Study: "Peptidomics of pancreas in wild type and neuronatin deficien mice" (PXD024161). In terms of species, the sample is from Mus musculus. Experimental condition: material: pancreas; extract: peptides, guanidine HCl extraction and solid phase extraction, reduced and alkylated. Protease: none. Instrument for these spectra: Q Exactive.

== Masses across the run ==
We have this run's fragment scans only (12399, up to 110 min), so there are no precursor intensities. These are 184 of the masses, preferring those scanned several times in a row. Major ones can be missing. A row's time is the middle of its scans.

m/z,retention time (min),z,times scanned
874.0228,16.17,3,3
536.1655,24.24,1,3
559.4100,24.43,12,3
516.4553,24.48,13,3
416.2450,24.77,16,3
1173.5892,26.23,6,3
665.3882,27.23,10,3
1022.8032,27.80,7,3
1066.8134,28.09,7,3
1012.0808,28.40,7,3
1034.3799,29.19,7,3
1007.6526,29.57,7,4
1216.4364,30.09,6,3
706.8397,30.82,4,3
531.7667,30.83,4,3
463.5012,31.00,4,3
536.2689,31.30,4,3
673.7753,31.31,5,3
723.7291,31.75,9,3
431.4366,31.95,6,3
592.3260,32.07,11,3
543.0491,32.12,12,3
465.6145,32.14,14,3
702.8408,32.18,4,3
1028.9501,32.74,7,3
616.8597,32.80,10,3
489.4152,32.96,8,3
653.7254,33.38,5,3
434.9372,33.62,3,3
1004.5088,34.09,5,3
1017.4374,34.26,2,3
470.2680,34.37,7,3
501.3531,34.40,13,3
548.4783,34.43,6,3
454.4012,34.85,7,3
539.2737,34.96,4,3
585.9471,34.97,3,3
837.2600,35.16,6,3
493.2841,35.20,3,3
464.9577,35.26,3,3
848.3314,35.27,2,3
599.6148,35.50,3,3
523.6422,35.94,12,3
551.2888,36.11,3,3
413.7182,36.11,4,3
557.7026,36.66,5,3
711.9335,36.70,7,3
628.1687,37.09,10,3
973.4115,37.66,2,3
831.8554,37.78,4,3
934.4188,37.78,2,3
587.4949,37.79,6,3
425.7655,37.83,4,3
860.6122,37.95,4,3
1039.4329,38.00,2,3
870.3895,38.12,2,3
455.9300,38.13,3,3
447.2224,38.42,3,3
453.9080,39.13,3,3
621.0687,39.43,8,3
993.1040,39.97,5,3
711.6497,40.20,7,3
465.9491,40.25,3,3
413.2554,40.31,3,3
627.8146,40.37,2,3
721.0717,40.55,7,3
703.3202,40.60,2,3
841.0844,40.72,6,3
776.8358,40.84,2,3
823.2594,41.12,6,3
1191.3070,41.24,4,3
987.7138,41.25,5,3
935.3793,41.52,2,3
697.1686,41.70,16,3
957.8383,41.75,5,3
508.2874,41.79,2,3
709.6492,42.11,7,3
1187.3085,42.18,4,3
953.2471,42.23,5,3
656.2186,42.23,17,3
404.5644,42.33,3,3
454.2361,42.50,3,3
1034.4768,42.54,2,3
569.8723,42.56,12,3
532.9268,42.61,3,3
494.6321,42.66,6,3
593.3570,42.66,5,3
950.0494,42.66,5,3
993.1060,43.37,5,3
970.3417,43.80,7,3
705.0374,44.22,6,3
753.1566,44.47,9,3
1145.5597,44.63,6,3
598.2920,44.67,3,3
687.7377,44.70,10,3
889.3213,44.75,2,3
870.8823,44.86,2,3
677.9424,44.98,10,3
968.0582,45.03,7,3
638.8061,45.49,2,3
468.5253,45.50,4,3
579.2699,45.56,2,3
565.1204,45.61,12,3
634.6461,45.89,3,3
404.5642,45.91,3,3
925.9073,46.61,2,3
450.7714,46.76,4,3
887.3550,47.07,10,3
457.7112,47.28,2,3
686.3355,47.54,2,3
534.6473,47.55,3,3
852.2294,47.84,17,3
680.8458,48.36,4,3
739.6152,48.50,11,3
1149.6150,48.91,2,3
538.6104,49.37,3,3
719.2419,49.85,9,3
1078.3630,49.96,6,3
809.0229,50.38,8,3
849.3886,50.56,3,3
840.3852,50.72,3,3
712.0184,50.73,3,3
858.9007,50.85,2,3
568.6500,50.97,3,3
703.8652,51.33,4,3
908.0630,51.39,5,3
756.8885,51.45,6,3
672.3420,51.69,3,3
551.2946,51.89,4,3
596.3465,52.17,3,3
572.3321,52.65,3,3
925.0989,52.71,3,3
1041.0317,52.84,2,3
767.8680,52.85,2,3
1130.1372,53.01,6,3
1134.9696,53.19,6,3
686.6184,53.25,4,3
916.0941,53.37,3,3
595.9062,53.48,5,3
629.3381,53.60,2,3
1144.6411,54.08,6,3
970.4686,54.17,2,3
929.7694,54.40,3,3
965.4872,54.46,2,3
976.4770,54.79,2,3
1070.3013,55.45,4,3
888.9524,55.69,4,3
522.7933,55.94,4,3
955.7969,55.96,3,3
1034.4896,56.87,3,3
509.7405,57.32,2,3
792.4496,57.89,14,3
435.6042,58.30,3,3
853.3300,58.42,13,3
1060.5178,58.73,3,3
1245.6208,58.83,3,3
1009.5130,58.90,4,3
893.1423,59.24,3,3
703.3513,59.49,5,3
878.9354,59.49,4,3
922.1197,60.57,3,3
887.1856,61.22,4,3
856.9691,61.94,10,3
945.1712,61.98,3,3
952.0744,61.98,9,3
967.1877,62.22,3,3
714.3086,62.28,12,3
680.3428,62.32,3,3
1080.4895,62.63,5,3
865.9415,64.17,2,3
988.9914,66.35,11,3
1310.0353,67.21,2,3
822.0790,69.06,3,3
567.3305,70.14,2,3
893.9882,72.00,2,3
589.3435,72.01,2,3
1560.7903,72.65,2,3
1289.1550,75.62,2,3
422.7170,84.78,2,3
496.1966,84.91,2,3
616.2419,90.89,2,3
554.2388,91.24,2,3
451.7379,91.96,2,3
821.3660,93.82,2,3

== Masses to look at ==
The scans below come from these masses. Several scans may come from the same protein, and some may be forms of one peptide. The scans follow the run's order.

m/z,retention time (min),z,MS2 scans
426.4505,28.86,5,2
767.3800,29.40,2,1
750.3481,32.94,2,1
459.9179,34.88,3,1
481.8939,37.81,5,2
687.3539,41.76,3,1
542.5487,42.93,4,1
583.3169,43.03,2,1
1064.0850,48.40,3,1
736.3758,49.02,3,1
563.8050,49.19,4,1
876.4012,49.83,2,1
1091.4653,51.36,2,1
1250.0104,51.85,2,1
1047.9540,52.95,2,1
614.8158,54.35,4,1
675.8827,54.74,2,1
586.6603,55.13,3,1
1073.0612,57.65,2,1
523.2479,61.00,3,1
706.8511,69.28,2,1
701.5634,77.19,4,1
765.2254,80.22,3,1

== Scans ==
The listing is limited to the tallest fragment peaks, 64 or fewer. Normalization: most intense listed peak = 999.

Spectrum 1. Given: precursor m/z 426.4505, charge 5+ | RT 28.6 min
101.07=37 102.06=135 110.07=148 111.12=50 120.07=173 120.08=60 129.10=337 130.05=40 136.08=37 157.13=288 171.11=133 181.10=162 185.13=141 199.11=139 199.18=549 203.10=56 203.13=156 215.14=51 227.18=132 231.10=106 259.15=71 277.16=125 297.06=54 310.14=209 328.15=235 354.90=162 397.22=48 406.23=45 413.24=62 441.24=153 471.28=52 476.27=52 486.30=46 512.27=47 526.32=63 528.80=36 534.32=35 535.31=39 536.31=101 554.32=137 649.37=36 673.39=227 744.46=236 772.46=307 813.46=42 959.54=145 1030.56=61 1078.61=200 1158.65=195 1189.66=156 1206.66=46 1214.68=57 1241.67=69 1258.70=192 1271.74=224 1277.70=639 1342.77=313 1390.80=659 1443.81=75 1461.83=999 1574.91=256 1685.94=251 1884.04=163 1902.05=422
What each peak is: 101.07 (immonium Q); 102.06 (y1-H2O); 110.07 (immonium H); 120.07 (y1); 157.13 (internal IA-CO); 171.11 (internal PT-CO); 181.10 (internal PT-H2O); 185.13 (internal IA); 199.11 (internal PT); 199.18 (a2); 203.10 (internal TE-CO); 227.18 (b2); 231.10 (internal TE); 310.14 (internal PTE-H2O); 328.15 (internal PTE); 406.23 (y4); 441.24 (internal IPTE); 471.28 (y9++); 512.27 (internal PTEIA); 526.32 (a5); 534.32 (y5); 536.31 (b5-H2O); 554.32 (b5); 813.46 (y8); 1078.61 (y10); 1206.66 (y11); 1277.70 (y12); 1390.80 (y13); 1443.81 (y14-H2O); 1461.83 (y14); 1574.91 (y15); 1685.94 (y16-H2O); 1884.04 (y18-H2O); 1902.05 (y18)
What it could be:
* LIPTEIALAQHKAHAKSAKT (0.99)
Protein: Bile salt-activated lipase (Cel, Q64285)

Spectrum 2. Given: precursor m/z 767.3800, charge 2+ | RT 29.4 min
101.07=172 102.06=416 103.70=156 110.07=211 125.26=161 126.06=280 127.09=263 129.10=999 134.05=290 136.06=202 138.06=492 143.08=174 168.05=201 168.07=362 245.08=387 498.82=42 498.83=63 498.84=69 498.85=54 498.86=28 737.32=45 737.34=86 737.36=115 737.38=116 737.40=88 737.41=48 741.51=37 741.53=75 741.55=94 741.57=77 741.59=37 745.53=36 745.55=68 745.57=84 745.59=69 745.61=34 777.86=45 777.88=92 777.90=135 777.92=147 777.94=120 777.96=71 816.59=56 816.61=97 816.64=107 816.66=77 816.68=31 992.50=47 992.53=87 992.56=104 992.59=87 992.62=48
What each peak is: no ion series assigned
What it could be: not identified

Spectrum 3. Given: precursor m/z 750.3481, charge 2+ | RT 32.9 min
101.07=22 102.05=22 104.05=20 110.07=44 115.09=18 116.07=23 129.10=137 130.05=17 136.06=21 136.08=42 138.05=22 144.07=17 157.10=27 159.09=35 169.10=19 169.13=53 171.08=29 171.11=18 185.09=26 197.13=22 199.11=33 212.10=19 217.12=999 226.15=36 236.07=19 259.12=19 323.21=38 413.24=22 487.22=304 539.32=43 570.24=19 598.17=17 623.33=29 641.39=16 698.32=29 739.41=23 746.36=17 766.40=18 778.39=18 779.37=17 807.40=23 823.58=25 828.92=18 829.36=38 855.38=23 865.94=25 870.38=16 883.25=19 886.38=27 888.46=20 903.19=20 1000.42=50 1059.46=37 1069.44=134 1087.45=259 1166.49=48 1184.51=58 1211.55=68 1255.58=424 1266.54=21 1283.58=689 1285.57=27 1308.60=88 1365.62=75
What each peak is: 102.05 (y1-H2O); 104.05 (immonium M); 157.10 (internal SP-CO); 169.13 (internal PV-CO); 185.09 (internal SP); 197.13 (internal PV); 199.11 (y2-H2O); 212.10 (internal PN); 217.12 (y2); 413.24 (y4); 487.22 (b5); 698.32 (b7); 829.36 (b8); 886.38 (b9); 1000.42 (b10); 1059.46 (a11); 1069.44 (b11-H2O); 1087.45 (b11); 1166.49 (b12-H2O); 1184.51 (b12); 1255.58 (a13); 1266.54 (b13-NH3); 1283.58 (b13)
What it could be:
* ARSGDPNMGNSPVPT (0.99)
Protein: Bile salt-activated lipase (Cel, Q64285)

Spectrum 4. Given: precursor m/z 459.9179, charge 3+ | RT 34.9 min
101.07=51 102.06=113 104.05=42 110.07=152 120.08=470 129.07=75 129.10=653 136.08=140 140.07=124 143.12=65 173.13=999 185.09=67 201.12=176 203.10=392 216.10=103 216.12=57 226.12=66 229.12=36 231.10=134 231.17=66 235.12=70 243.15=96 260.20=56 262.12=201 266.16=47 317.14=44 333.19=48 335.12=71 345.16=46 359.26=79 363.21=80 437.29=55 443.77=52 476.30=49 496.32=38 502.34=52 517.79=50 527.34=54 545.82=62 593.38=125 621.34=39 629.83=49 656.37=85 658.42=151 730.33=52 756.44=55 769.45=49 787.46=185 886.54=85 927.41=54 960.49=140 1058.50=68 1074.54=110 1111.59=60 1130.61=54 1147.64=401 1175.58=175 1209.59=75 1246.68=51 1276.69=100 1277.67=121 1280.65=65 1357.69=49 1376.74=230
What each peak is: 102.06 (immonium E); 120.08 (immonium F); 203.10 (a2); 231.10 (b2); 260.20 (y2); 262.12 (internal GGF); 443.77 (y8++); 502.34 (y4); 545.82 (y10++); 658.42 (y6); 769.45 (y7-H2O); 787.46 (y7); 886.54 (y8); 1130.61 (y11-NH3); 1147.64 (y11); 1276.69 (y12)
What it could be:
* TEGGFVEGVNKKL (0.99)
Protein: Bile salt-activated lipase (Cel, Q64285)

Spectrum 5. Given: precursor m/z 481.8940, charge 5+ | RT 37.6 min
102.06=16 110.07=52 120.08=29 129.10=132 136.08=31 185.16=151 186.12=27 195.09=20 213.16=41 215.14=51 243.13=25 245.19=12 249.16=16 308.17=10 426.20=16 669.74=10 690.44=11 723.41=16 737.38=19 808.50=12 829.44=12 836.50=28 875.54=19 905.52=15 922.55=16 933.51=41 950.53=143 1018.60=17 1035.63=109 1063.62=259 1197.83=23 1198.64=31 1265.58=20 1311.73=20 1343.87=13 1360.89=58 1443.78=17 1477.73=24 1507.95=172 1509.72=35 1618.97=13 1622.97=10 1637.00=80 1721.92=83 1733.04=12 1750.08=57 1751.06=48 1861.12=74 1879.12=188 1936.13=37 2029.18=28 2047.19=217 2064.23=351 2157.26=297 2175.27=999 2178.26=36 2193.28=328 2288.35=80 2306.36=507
What each peak is: 102.06 (immonium E); 120.08 (immonium F); 129.10 (y1-H2O); 136.08 (immonium Y); 185.16 (a2); 186.12 (y2-H2O); 213.16 (b2); 215.14 (internal LE-CO); 243.13 (internal LE); 669.74 (y16+++); 875.54 (y14++); 1197.83 (y10); 1343.87 (y11-NH3); 1360.89 (y11); 1507.95 (y12); 1637.00 (y13); 1750.08 (y14); 1861.12 (y15-H2O); 1879.12 (y15); 2064.23 (y17); 2175.27 (y18-H2O); 2193.28 (y18); 2288.35 (y19-H2O); 2306.36 (y19)
What it could be:
* VLEGKELEFYLRKIKARKGK (0.99)
Protein: Small ribosomal subunit protein eS8 (Rps8, P62242)

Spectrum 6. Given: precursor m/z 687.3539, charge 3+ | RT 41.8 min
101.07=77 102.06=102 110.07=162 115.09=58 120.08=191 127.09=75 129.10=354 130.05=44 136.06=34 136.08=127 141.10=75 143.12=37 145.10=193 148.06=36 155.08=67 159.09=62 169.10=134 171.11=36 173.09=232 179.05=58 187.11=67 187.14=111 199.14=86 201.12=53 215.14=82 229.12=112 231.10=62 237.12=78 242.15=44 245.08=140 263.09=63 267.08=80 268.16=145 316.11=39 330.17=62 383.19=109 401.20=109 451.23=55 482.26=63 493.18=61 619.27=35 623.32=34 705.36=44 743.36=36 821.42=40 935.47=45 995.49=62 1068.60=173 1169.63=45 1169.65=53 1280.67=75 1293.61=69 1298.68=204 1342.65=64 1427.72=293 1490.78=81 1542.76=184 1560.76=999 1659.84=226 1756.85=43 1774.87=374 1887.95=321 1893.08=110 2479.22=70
What each peak is: 101.07 (immonium Q); 102.06 (immonium E); 141.10 (internal PA-CO); 143.12 (internal AV-CO); 145.10 (a2); 155.08 (b2-H2O); 169.10 (internal PA); 171.11 (internal AV); 173.09 (b2); 187.14 (internal TI-CO); 201.12 (internal TV); 215.14 (internal TI); 229.12 (internal ID); 231.10 (internal TE); 245.08 (y2-H2O); 263.09 (y2); 268.16 (b3-H2O); 330.17 (internal TID); 383.19 (b4-H2O); 401.20 (b4); 482.26 (b5-H2O); 493.18 (y4); 821.42 (y15-H2O++); 935.47 (y17-H2O++); 1293.61 (y11); 1542.76 (y14-H2O); 1560.76 (y14); 1659.84 (y15); 1756.85 (y16-H2O); 1774.87 (y16); 1887.95 (y17)
What it could be:
* ATIDVPAVDKTKQTVTEED (0.90)
Protein: Bile salt-activated lipase (Cel, Q64285)

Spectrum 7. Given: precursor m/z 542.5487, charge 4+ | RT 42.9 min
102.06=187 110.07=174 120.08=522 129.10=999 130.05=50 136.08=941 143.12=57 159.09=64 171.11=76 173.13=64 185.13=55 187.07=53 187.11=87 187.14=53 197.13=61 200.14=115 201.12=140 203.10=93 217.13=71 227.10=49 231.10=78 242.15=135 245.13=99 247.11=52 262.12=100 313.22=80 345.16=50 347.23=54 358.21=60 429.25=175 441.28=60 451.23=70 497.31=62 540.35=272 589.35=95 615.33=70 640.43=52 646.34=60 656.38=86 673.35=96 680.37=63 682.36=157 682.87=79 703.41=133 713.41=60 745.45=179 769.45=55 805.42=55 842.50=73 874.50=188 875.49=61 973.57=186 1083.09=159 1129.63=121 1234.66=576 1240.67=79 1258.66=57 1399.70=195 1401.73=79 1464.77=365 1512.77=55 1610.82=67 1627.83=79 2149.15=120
What each peak is: 102.06 (immonium E); 120.08 (immonium F); 136.08 (immonium Y); 143.12 (internal LG-CO); 171.11 (internal LG); 187.07 (internal EG); 197.13 (y5+++); 200.14 (b2); 201.12 (y2-H2O); 203.10 (internal TE-CO); 231.10 (internal TE); 242.15 (internal LGA); 262.12 (internal GGF); 313.22 (b3); 347.23 (y3); 441.28 (b5); 540.35 (b6); 673.35 (y13-H2O++); 682.36 (y13++); 703.41 (b7); 745.45 (y7); 805.42 (y15-H2O++); 874.50 (y8); 973.57 (y9); 1234.66 (y12); 1464.77 (y14); 1610.82 (y15-NH3); 1627.83 (y15)
What it could be:
* AKLGAVYTEGGFVEGVNKKLS (0.99)
Protein: Bile salt-activated lipase (Cel, Q64285)

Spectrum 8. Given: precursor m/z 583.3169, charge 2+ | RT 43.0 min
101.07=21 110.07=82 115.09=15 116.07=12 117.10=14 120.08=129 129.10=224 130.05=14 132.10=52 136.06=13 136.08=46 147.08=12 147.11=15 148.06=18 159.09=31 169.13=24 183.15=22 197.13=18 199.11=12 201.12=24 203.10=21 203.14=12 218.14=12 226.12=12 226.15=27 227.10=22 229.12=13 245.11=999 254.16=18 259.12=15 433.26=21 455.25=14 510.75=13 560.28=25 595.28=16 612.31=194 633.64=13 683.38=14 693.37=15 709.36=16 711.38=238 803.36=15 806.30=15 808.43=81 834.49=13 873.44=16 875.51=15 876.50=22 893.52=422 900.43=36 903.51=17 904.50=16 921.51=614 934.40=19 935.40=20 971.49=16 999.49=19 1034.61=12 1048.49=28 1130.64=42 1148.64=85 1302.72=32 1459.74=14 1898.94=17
What each peak is: 130.05 (y1-H2O); 148.06 (y1); 169.13 (internal VP-CO); 197.13 (internal VP); 227.10 (y2-H2O); 245.11 (y2); 254.16 (b2); 455.25 (y4); 595.28 (b6-NH3); 612.31 (b6); 683.38 (a7); 693.37 (b7-H2O); 711.38 (b7); 808.43 (b8); 893.52 (a9); 903.51 (b9-H2O); 921.51 (b9)
What it could be:
* RPGSVDVPLPE (0.99)
Protein: Galanin peptides (Gal, P47212)

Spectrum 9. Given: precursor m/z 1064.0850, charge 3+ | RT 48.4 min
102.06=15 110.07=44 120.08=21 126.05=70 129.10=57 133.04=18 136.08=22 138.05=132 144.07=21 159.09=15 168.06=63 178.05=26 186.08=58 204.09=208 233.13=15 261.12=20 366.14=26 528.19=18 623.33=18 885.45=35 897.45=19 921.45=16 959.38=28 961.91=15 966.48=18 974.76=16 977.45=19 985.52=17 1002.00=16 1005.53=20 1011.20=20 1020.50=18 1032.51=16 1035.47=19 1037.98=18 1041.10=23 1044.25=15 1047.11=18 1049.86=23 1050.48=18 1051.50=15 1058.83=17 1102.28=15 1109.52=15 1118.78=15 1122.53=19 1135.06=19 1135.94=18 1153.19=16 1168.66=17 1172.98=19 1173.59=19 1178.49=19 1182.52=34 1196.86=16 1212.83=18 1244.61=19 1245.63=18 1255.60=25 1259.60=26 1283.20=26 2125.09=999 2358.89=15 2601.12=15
What each peak is: no ion series assigned
What it could be: not identified

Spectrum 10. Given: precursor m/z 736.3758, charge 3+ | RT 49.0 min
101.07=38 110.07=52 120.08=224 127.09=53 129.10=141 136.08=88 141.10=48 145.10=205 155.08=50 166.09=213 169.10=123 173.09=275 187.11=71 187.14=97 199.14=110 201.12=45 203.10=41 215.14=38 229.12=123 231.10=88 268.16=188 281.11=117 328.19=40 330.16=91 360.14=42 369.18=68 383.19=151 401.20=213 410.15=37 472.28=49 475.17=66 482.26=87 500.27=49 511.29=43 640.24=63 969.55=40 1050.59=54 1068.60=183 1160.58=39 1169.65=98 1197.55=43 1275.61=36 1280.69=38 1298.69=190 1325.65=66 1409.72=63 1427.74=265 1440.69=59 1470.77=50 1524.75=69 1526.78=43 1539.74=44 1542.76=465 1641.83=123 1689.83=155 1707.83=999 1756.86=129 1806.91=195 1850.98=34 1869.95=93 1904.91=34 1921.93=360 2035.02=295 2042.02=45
Compared with scan 6, this peptide measures about 147.07 Da heavier. The peaks in common include that scan's b2 and b4. Shifted by that mass: that scan's y2 to 410.15 (y3 here), y4 to 640.24 (y5 here), y11 to 1440.69 (y12 here), y14 to 1707.83 (y15 here), y15 to 1806.91 (y16 here).
What each peak is: 101.07 (immonium Q); 120.08 (immonium F); 141.10 (internal PA-CO); 145.10 (a2); 155.08 (b2-H2O); 166.09 (y1); 169.10 (internal PA); 173.09 (b2); 187.14 (internal TI-CO); 201.12 (internal TV); 203.10 (internal TE-CO); 215.14 (internal TI); 229.12 (internal ID); 231.10 (internal TE); 268.16 (b3-H2O); 281.11 (y2); 328.19 (internal IDV); 330.16 (internal TID); 360.14 (internal TEE); 383.19 (b4-H2O); 401.20 (b4); 410.15 (y3); 472.28 (a5); 475.17 (internal TEED); 482.26 (b5-H2O); 500.27 (b5); 511.29 (internal PAVDK); 640.24 (y5); 1197.55 (y10); 1325.65 (y11); 1440.69 (y12); 1539.74 (y13); 1689.83 (y15-H2O); 1707.83 (y15); 1806.91 (y16); 1904.91 (y17-NH3); 1921.93 (y17); 2035.02 (y18); 2042.02 (b19)
What it could be:
* ATIDVPAVDKTKQTVTEEDF (0.99)
Protein: Bile salt-activated lipase (Cel, Q64285)

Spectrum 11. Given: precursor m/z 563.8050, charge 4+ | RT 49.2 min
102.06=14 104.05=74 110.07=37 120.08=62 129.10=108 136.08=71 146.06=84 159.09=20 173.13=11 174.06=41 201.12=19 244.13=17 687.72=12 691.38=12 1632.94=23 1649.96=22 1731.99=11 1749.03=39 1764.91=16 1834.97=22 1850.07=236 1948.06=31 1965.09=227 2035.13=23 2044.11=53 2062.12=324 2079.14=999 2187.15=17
What each peak is: 104.05 (immonium M); 120.08 (immonium F); 146.06 (a1); 173.13 (internal TV-CO); 174.06 (b1); 201.12 (internal TV); 1632.94 (y13-NH3); 1649.96 (y13); 1731.99 (y14-NH3); 1749.03 (y14); 1850.07 (y15); 1948.06 (y16-NH3); 1965.09 (y16); 2062.12 (y17-NH3); 2079.14 (y17)
What it could be:
* [+42.0106]-MNDTVTIRTRKFMTNRLL (0.45)
* [+42.0106]-MNDTVTLRTRKFMTNRLL (0.45)
The sequence fits with Ile and with Leu.
Protein: Small ribosomal subunit protein eS24 (Rps24, P62849)

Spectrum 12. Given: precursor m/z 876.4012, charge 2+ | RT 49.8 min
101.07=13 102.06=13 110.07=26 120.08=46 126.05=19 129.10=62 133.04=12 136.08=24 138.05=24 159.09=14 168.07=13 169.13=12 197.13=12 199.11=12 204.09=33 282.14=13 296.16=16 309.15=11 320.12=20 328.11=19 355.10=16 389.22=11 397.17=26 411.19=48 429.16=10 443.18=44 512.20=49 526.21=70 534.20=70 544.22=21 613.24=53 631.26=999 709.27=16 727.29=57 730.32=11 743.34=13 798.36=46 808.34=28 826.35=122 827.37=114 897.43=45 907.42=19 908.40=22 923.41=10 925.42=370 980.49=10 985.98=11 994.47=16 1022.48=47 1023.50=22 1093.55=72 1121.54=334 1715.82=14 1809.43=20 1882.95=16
What each peak is: 101.07 (immonium Q); 169.13 (internal VP-CO); 197.13 (internal VP); 199.11 (internal PT); 282.14 (b3); 296.16 (internal PPT); 397.17 (b4); 411.19 (internal PPTD); 512.20 (b5); 526.21 (internal PPTDD); 534.20 (y5); 613.24 (y6-H2O); 631.26 (y6); 709.27 (b7-H2O); 727.29 (b7); 730.32 (y7); 798.36 (a8); 808.34 (b8-H2O); 826.35 (b8); 827.37 (y8); 897.43 (a9); 907.42 (b9-H2O); 908.40 (b9-NH3); 925.42 (b9); 994.47 (a10); 1022.48 (b10); 1093.55 (a11); 1121.54 (b11)
What it could be:
* PPSDDSQVVPVPPTDDS (0.99)
Protein: Bile salt-activated lipase (Cel, Q64285)

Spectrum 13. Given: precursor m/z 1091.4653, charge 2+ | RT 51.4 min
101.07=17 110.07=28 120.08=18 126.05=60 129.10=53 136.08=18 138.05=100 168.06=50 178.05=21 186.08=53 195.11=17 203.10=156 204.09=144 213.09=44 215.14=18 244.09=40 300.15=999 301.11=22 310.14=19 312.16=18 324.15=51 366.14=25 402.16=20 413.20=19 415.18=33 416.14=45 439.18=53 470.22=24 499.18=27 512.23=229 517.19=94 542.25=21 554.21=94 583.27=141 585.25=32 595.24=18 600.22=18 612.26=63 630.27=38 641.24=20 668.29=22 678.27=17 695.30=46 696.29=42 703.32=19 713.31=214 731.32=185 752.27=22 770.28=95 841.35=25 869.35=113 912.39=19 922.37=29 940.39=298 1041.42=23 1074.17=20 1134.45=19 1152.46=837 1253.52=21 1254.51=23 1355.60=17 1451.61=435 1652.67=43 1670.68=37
What each peak is: 101.07 (immonium Q); 195.11 (internal PP); 203.10 (y2); 213.09 (internal PD); 215.14 (internal TL); 244.09 (internal DQ); 300.15 (y3); 301.11 (b3); 310.14 (internal PDP); 324.15 (internal PPE); 415.18 (y4); 416.14 (b4); 439.18 (internal PPED); 499.18 (b5-H2O); 512.23 (y5); 517.19 (b5); 554.21 (internal PPEDD); 583.27 (y6); 612.26 (b6-H2O); 630.27 (b6); 641.24 (internal PPEDDS); 703.32 (a7); 713.31 (b7-H2O); 731.32 (b7); 1152.46 (b11-NH3); 1451.61 (y14)
What it could be:
* GDQDTLTPPEDDSEVAPDPPS (0.99)
Protein: Bile salt-activated lipase (Cel, Q64285)

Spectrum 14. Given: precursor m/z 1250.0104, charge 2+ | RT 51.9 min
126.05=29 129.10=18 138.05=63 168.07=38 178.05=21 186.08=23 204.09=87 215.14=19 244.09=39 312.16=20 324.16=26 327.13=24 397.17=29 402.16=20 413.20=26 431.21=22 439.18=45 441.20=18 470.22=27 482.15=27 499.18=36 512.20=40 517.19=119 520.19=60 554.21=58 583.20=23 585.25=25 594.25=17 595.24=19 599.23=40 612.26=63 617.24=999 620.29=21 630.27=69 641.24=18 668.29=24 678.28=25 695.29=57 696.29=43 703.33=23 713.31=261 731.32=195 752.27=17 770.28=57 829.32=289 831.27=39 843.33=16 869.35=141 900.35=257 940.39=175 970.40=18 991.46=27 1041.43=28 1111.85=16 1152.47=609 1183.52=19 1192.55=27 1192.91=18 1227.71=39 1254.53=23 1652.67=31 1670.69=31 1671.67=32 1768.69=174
Compared with scan 13, this peptide measures about 317.09 Da heavier. Shared peaks include that scan's b5, b6 and b7. Moved by the same mass: that scan's y2 to 520.19 (y5 here), y3 to 617.24 (y6 here), y5 to 829.32 (y8 here), y6 to 900.35 (y9 here), y14 to 1768.69 (y17 here).
What each peak is: 215.14 (internal TL); 244.09 (internal DQ); 324.16 (internal PPE); 397.17 (internal DPPS); 431.21 (internal DTLT); 439.18 (internal PPED); 499.18 (b5-H2O); 512.20 (internal PPSDD); 517.19 (b5); 520.19 (y5); 554.21 (internal PPEDD); 599.23 (y6-H2O); 612.26 (b6-H2O); 617.24 (y6); 630.27 (b6); 641.24 (internal PPEDDS); 713.31 (b7-H2O); 731.32 (b7); 829.32 (y8); 900.35 (y9); 1152.47 (b11-NH3); 1652.67 (b16-H2O); 1670.69 (b16); 1671.67 (y16); 1768.69 (y17)
What it could be:
* GDQDTLTPPEDDSEVAPDPPSDDS (0.90)
Protein: Bile salt-activated lipase (Cel, Q64285)

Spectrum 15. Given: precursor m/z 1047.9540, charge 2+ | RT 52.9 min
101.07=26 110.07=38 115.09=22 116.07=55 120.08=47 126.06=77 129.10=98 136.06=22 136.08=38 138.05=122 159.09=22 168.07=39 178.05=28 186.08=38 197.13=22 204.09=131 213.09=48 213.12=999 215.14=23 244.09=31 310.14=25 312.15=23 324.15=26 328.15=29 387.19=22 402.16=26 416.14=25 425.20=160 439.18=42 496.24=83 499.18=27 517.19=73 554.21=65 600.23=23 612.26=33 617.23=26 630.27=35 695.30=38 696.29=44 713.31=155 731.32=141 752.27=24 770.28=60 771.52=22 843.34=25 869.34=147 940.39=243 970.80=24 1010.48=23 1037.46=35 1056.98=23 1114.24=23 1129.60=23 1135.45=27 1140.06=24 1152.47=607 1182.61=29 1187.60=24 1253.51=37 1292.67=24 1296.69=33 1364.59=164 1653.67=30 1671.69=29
Relative to scan 13, the neutral mass is about 87.02 Da lighter. Recurring here: that scan's b4, b5, b6 and b7. Shifted by that mass: that scan's y4 to 328.15 (y3 here), y5 to 425.20 (y4 here), y6 to 496.24 (y5 here), y14 to 1364.59 (y13 here).
What each peak is: 101.07 (immonium Q); 116.07 (y1); 197.13 (internal TL-H2O); 213.09 (internal PD); 213.12 (y2); 215.14 (internal TL); 244.09 (internal DQ); 310.14 (y3-H2O); 324.15 (internal PPE); 328.15 (y3); 387.19 (internal SEVA); 416.14 (b4); 425.20 (y4); 439.18 (internal PPED); 496.24 (y5); 499.18 (b5-H2O); 517.19 (b5); 554.21 (internal PPEDD); 612.26 (b6-H2O); 630.27 (b6); 713.31 (b7-H2O); 731.32 (b7); 1152.47 (b11-NH3); 1364.59 (y13); 1653.67 (b16-NH3)
What it could be:
* GDQDTLTPPEDDSEVAPDPP (0.90)
Protein: Bile salt-activated lipase (Cel, Q64285)

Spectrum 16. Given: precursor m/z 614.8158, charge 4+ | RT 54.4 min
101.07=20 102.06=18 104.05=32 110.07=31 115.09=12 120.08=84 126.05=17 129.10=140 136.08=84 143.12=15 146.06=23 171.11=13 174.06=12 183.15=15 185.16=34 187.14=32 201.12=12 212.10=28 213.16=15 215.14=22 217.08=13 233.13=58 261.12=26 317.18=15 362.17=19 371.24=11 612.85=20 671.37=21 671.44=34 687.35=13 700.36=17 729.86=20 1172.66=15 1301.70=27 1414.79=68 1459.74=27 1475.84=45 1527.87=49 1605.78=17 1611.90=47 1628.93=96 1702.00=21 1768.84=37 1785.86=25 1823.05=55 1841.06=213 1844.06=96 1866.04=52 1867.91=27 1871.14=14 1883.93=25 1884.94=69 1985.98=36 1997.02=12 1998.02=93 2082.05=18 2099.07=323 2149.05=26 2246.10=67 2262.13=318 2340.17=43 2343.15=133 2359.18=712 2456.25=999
What each peak is: 102.06 (immonium E); 104.05 (immonium M); 120.08 (immonium F); 136.08 (immonium Y); 185.16 (internal IV-CO); 187.14 (internal TI-CO); 213.16 (internal IV); 215.14 (internal TI); 233.13 (internal PY-CO); 261.12 (internal PY); 362.17 (internal PYT); 671.37 (b6); 700.36 (y17+++); 729.86 (y12-NH3++); 1605.78 (y13-NH3); 1768.84 (y14-NH3); 1785.86 (y14); 1867.91 (y15-NH3); 1884.94 (y15); 1998.02 (y16); 2082.05 (y17-NH3); 2099.07 (y17); 2262.13 (y18); 2359.18 (y19); 2456.25 (parent)
What it could be:
* PPYTIVYFPVRGRC[+57.0215]EAMRML (0.90)
Protein: Glutathione S-transferase P 1 (Gstp1, P19157)

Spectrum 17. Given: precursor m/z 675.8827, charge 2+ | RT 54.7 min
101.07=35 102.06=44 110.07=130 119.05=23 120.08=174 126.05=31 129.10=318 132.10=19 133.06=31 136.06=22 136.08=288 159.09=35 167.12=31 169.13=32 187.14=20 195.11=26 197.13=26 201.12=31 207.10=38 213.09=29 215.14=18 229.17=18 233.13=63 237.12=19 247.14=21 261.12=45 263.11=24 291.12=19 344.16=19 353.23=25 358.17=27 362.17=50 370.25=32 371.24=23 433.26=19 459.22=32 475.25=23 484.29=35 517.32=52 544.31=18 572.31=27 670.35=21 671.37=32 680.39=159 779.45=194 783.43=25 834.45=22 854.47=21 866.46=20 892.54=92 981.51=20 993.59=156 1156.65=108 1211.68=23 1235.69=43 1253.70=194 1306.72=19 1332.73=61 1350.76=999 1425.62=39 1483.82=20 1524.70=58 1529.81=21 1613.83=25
Relative to scan 16, the neutral mass is about 1105.48 Da lighter. Shared peaks include scan 16's b6. Moved by the same mass: that scan's y14 to 680.39 (y5 here), y15 to 779.45 (y6 here), y16 to 892.54 (y7 here), y17 to 993.59 (y8 here), y18 to 1156.65 (y9 here).
What each peak is: 120.08 (immonium F); 136.08 (immonium Y); 167.12 (a2); 195.11 (b2); 344.16 (internal PYT-H2O); 353.23 (y3-NH3); 358.17 (b3); 362.17 (internal PYT); 370.25 (y3); 459.22 (b4); 475.25 (internal PYTI); 517.32 (y4); 544.31 (a5); 572.31 (b5); 671.37 (b6); 680.39 (y5); 779.45 (y6); 892.54 (y7); 993.59 (y8); 1156.65 (y9); 1235.69 (y10-H2O); 1253.70 (y10); 1350.76 (parent)
What it could be:
* PPYTIVYFPVR-[-0.9840] (0.99)
Protein: Glutathione S-transferase P 1 (Gstp1, P19157)

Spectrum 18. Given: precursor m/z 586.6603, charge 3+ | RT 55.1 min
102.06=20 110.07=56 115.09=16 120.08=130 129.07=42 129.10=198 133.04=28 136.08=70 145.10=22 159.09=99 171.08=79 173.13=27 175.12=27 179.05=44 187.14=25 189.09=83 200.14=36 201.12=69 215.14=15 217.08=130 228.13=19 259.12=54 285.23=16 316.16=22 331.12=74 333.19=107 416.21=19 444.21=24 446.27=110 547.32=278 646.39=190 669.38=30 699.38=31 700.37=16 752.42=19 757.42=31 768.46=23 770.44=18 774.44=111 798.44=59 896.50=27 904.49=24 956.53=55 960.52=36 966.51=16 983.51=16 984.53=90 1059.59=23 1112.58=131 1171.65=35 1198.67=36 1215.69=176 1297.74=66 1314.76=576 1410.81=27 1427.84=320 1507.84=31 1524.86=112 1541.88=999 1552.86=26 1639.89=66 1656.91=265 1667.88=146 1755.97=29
What each peak is: 159.09 (immonium W); 173.13 (internal VT-CO); 175.12 (y1); 187.14 (internal TI-CO); 189.09 (a2); 200.14 (internal NL-CO); 201.12 (internal VT); 215.14 (internal TI); 217.08 (b2); 228.13 (internal NL); 316.16 (y3-NH3); 331.12 (b3); 333.19 (y3); 416.21 (a4); 444.21 (b4); 446.27 (y4); 547.32 (y5); 646.39 (y6); 699.38 (b6); 757.42 (y7-NH3); 774.44 (y7); 798.44 (b7); 956.53 (a8); 960.52 (y8); 966.51 (b8-H2O); 984.53 (b8); 1059.59 (y9); 1112.58 (b9); 1198.67 (y10-NH3); 1215.69 (y10); 1297.74 (y11-NH3); 1314.76 (y11); 1410.81 (y12-NH3); 1427.84 (y12); 1524.86 (y13-NH3); 1541.88 (y13); 1639.89 (y14-NH3); 1656.91 (y14)
What it could be:
* TDNLVRVWQVTIGTR (0.99)
Protein: Small ribosomal subunit protein RACK1 (Rack1, P68040)

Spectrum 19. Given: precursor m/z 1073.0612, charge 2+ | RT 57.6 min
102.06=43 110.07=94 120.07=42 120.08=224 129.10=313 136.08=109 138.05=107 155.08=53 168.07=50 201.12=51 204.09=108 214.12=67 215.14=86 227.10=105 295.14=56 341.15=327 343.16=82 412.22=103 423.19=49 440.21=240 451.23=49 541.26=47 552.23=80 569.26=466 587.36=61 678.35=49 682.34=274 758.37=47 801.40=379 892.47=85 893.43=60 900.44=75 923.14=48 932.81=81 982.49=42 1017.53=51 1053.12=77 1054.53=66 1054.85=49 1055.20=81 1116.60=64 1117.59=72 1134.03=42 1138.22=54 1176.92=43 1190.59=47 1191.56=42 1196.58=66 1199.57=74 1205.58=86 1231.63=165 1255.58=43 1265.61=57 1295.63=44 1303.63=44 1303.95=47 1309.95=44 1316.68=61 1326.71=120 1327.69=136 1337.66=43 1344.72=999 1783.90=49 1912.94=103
What each peak is: 102.06 (y1-H2O); 120.07 (y1); 215.14 (y2-H2O); 341.15 (internal PEN); 343.16 (internal ENV); 440.21 (internal PENV); 569.26 (internal PENVE); 587.36 (b5); 682.34 (internal PENVEI); 801.40 (y7); 892.47 (b16++); 1017.53 (b9); 1116.60 (b10); 1231.63 (b11); 1326.71 (b12-H2O); 1327.69 (b12-NH3); 1344.72 (b12); 1783.90 (b16)
What it could be:
* MKTILSNQTVDIPENVEIT (0.90)
Protein: Large ribosomal subunit protein uL6 (Rpl9, P51410)

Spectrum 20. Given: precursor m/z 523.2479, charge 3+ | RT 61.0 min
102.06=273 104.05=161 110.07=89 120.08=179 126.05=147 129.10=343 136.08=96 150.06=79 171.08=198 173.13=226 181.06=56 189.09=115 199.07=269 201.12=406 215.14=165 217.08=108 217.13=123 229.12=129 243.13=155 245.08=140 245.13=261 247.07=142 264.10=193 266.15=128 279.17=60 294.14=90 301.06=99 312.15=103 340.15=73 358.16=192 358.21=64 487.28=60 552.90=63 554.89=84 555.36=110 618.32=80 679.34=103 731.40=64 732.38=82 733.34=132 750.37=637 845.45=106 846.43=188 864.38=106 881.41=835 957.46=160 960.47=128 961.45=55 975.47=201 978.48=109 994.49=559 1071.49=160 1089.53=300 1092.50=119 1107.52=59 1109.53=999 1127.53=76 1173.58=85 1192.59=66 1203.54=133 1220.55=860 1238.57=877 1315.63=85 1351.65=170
What each peak is: 102.06 (a1); 104.05 (immonium M); 150.06 (y1); 173.13 (internal SL-CO); 189.09 (a2); 199.07 (b2-H2O); 201.12 (internal SL); 215.14 (internal LE-CO); 217.08 (b2); 229.12 (internal DL); 243.13 (internal LE); 245.08 (internal ED); 247.07 (y2-NH3); 264.10 (y2); 312.15 (b3-H2O); 340.15 (internal LED-H2O); 358.16 (internal LED); 487.28 (internal ARMK); 679.34 (y5); 733.34 (y6-NH3); 750.37 (y6); 864.38 (y7-NH3); 881.41 (y7); 994.49 (y8); 1092.50 (y9-NH3); 1109.53 (y9); 1220.55 (y10-H2O); 1238.57 (y10); 1351.65 (y11)
What it could be:
* ESLEDLMARMKNM (0.99)
Protein: Ubiquitin-like modifier-activating enzyme 5 (Uba5, Q8VE47)

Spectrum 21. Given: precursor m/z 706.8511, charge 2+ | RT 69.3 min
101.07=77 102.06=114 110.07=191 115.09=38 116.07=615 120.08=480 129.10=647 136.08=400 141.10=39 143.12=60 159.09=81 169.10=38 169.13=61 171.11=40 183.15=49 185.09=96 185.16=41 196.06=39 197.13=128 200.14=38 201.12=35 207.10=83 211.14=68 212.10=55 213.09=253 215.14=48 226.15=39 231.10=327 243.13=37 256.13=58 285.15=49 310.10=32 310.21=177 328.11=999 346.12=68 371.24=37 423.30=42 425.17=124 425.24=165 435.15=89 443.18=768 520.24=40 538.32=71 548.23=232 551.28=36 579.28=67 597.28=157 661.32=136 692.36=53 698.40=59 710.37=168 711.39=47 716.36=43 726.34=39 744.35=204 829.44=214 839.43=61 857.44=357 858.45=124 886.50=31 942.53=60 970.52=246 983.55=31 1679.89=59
What each peak is: 116.07 (y1); 120.08 (immonium F); 169.13 (internal PV-CO); 183.15 (a2); 197.13 (internal PV); 211.14 (b2); 213.09 (y2-H2O); 231.10 (y2); 310.21 (b3); 328.11 (y3-H2O); 346.12 (y3); 423.30 (b4); 425.17 (y4-H2O); 425.24 (internal PVID); 435.15 (internal DGDF); 443.18 (y4); 538.32 (b5); 597.28 (internal PVIDGD); 692.36 (b7-H2O); 710.37 (b7); 829.44 (a8); 839.43 (b8-H2O); 857.44 (b8); 942.53 (a9); 970.52 (b9)
What it could be:
* IPVIDGDFIPDDP (0.99)
Protein: Bile salt-activated lipase (Cel, Q64285)

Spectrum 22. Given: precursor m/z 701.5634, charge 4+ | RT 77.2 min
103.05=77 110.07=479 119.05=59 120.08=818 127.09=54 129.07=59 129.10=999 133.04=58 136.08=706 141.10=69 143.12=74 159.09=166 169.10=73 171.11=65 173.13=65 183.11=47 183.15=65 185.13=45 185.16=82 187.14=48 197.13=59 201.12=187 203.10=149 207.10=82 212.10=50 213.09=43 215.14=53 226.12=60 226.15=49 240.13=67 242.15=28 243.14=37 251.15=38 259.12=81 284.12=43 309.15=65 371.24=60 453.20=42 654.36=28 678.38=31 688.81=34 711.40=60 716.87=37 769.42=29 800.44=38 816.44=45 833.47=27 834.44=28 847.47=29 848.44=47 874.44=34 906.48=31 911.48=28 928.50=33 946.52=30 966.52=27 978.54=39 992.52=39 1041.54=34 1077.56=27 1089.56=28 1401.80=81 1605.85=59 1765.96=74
What each peak is: no ion series assigned
What it could be: no reliable match

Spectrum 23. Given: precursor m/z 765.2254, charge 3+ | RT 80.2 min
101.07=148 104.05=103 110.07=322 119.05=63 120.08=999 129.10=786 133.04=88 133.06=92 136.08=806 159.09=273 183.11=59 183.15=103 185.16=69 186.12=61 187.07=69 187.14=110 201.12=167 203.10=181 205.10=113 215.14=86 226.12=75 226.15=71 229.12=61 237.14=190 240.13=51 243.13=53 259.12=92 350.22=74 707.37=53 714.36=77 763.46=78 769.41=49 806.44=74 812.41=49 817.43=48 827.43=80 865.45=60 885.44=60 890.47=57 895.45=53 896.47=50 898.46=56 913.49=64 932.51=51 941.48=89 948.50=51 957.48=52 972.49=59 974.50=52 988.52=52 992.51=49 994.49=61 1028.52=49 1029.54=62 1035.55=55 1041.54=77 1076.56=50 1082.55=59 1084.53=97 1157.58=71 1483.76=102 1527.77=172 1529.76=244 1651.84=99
What each peak is: no ion series assigned
What it could be: unidentified

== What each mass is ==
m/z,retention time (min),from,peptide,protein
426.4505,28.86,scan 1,LIPTEIALAQHKAHAKSAKT,Cel
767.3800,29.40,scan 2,not assigned,-
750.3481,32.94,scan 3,ARSGDPNMGNSPVPT,Cel
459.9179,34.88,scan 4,TEGGFVEGVNKKL,Cel
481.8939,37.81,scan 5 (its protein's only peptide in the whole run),VLEGKELEFYLRKIKARKGK,Rps8 (rests on one peptide)
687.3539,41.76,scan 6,ATIDVPAVDKTKQTVTEED,Cel
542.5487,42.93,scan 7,AKLGAVYTEGGFVEGVNKKLS,Cel
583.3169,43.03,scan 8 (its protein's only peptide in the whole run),RPGSVDVPLPE,Gal (rests on one peptide)
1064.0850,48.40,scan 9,not assigned,-
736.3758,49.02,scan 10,ATIDVPAVDKTKQTVTEEDF,Cel
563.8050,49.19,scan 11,[+42.0106]-MNDTVTIRTRKFMTNRLL (I or L uncertain),Rps24
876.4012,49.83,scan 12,PPSDDSQVVPVPPTDDS,Cel
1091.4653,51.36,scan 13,GDQDTLTPPEDDSEVAPDPPS,Cel
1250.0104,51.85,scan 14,GDQDTLTPPEDDSEVAPDPPSDDS,Cel
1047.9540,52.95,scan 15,GDQDTLTPPEDDSEVAPDPP,Cel
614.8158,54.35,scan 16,PPYTIVYFPVRGRC[+57.0215]EAMRML,Gstp1
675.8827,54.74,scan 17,PPYTIVYFPVR-[-0.9840],Gstp1
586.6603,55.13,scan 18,TDNLVRVWQVTIGTR,Rack1
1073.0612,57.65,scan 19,MKTILSNQTVDIPENVEIT,Rpl9
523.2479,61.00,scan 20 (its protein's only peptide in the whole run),ESLEDLMARMKNM,Uba5 (rests on one peptide)
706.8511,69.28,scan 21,IPVIDGDFIPDDP,Cel
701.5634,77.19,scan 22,not assigned,-
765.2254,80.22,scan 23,not assigned,-

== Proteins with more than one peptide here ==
- Scans 1, 3, 4, 6, 7, 10, 12, 13, 14, 15 and 21: 11 peptides of Bile salt-activated lipase (Cel, Q64285). These scans cover residues 21-41, 308-320, 345-364, 414-433, 492-506 and 554-588 of its 599 residues.
- Scans 16 and 17: 2 peptides of Glutathione S-transferase P 1 (Gstp1, P19157). These scans cover residues 2-21 of its 210 residues.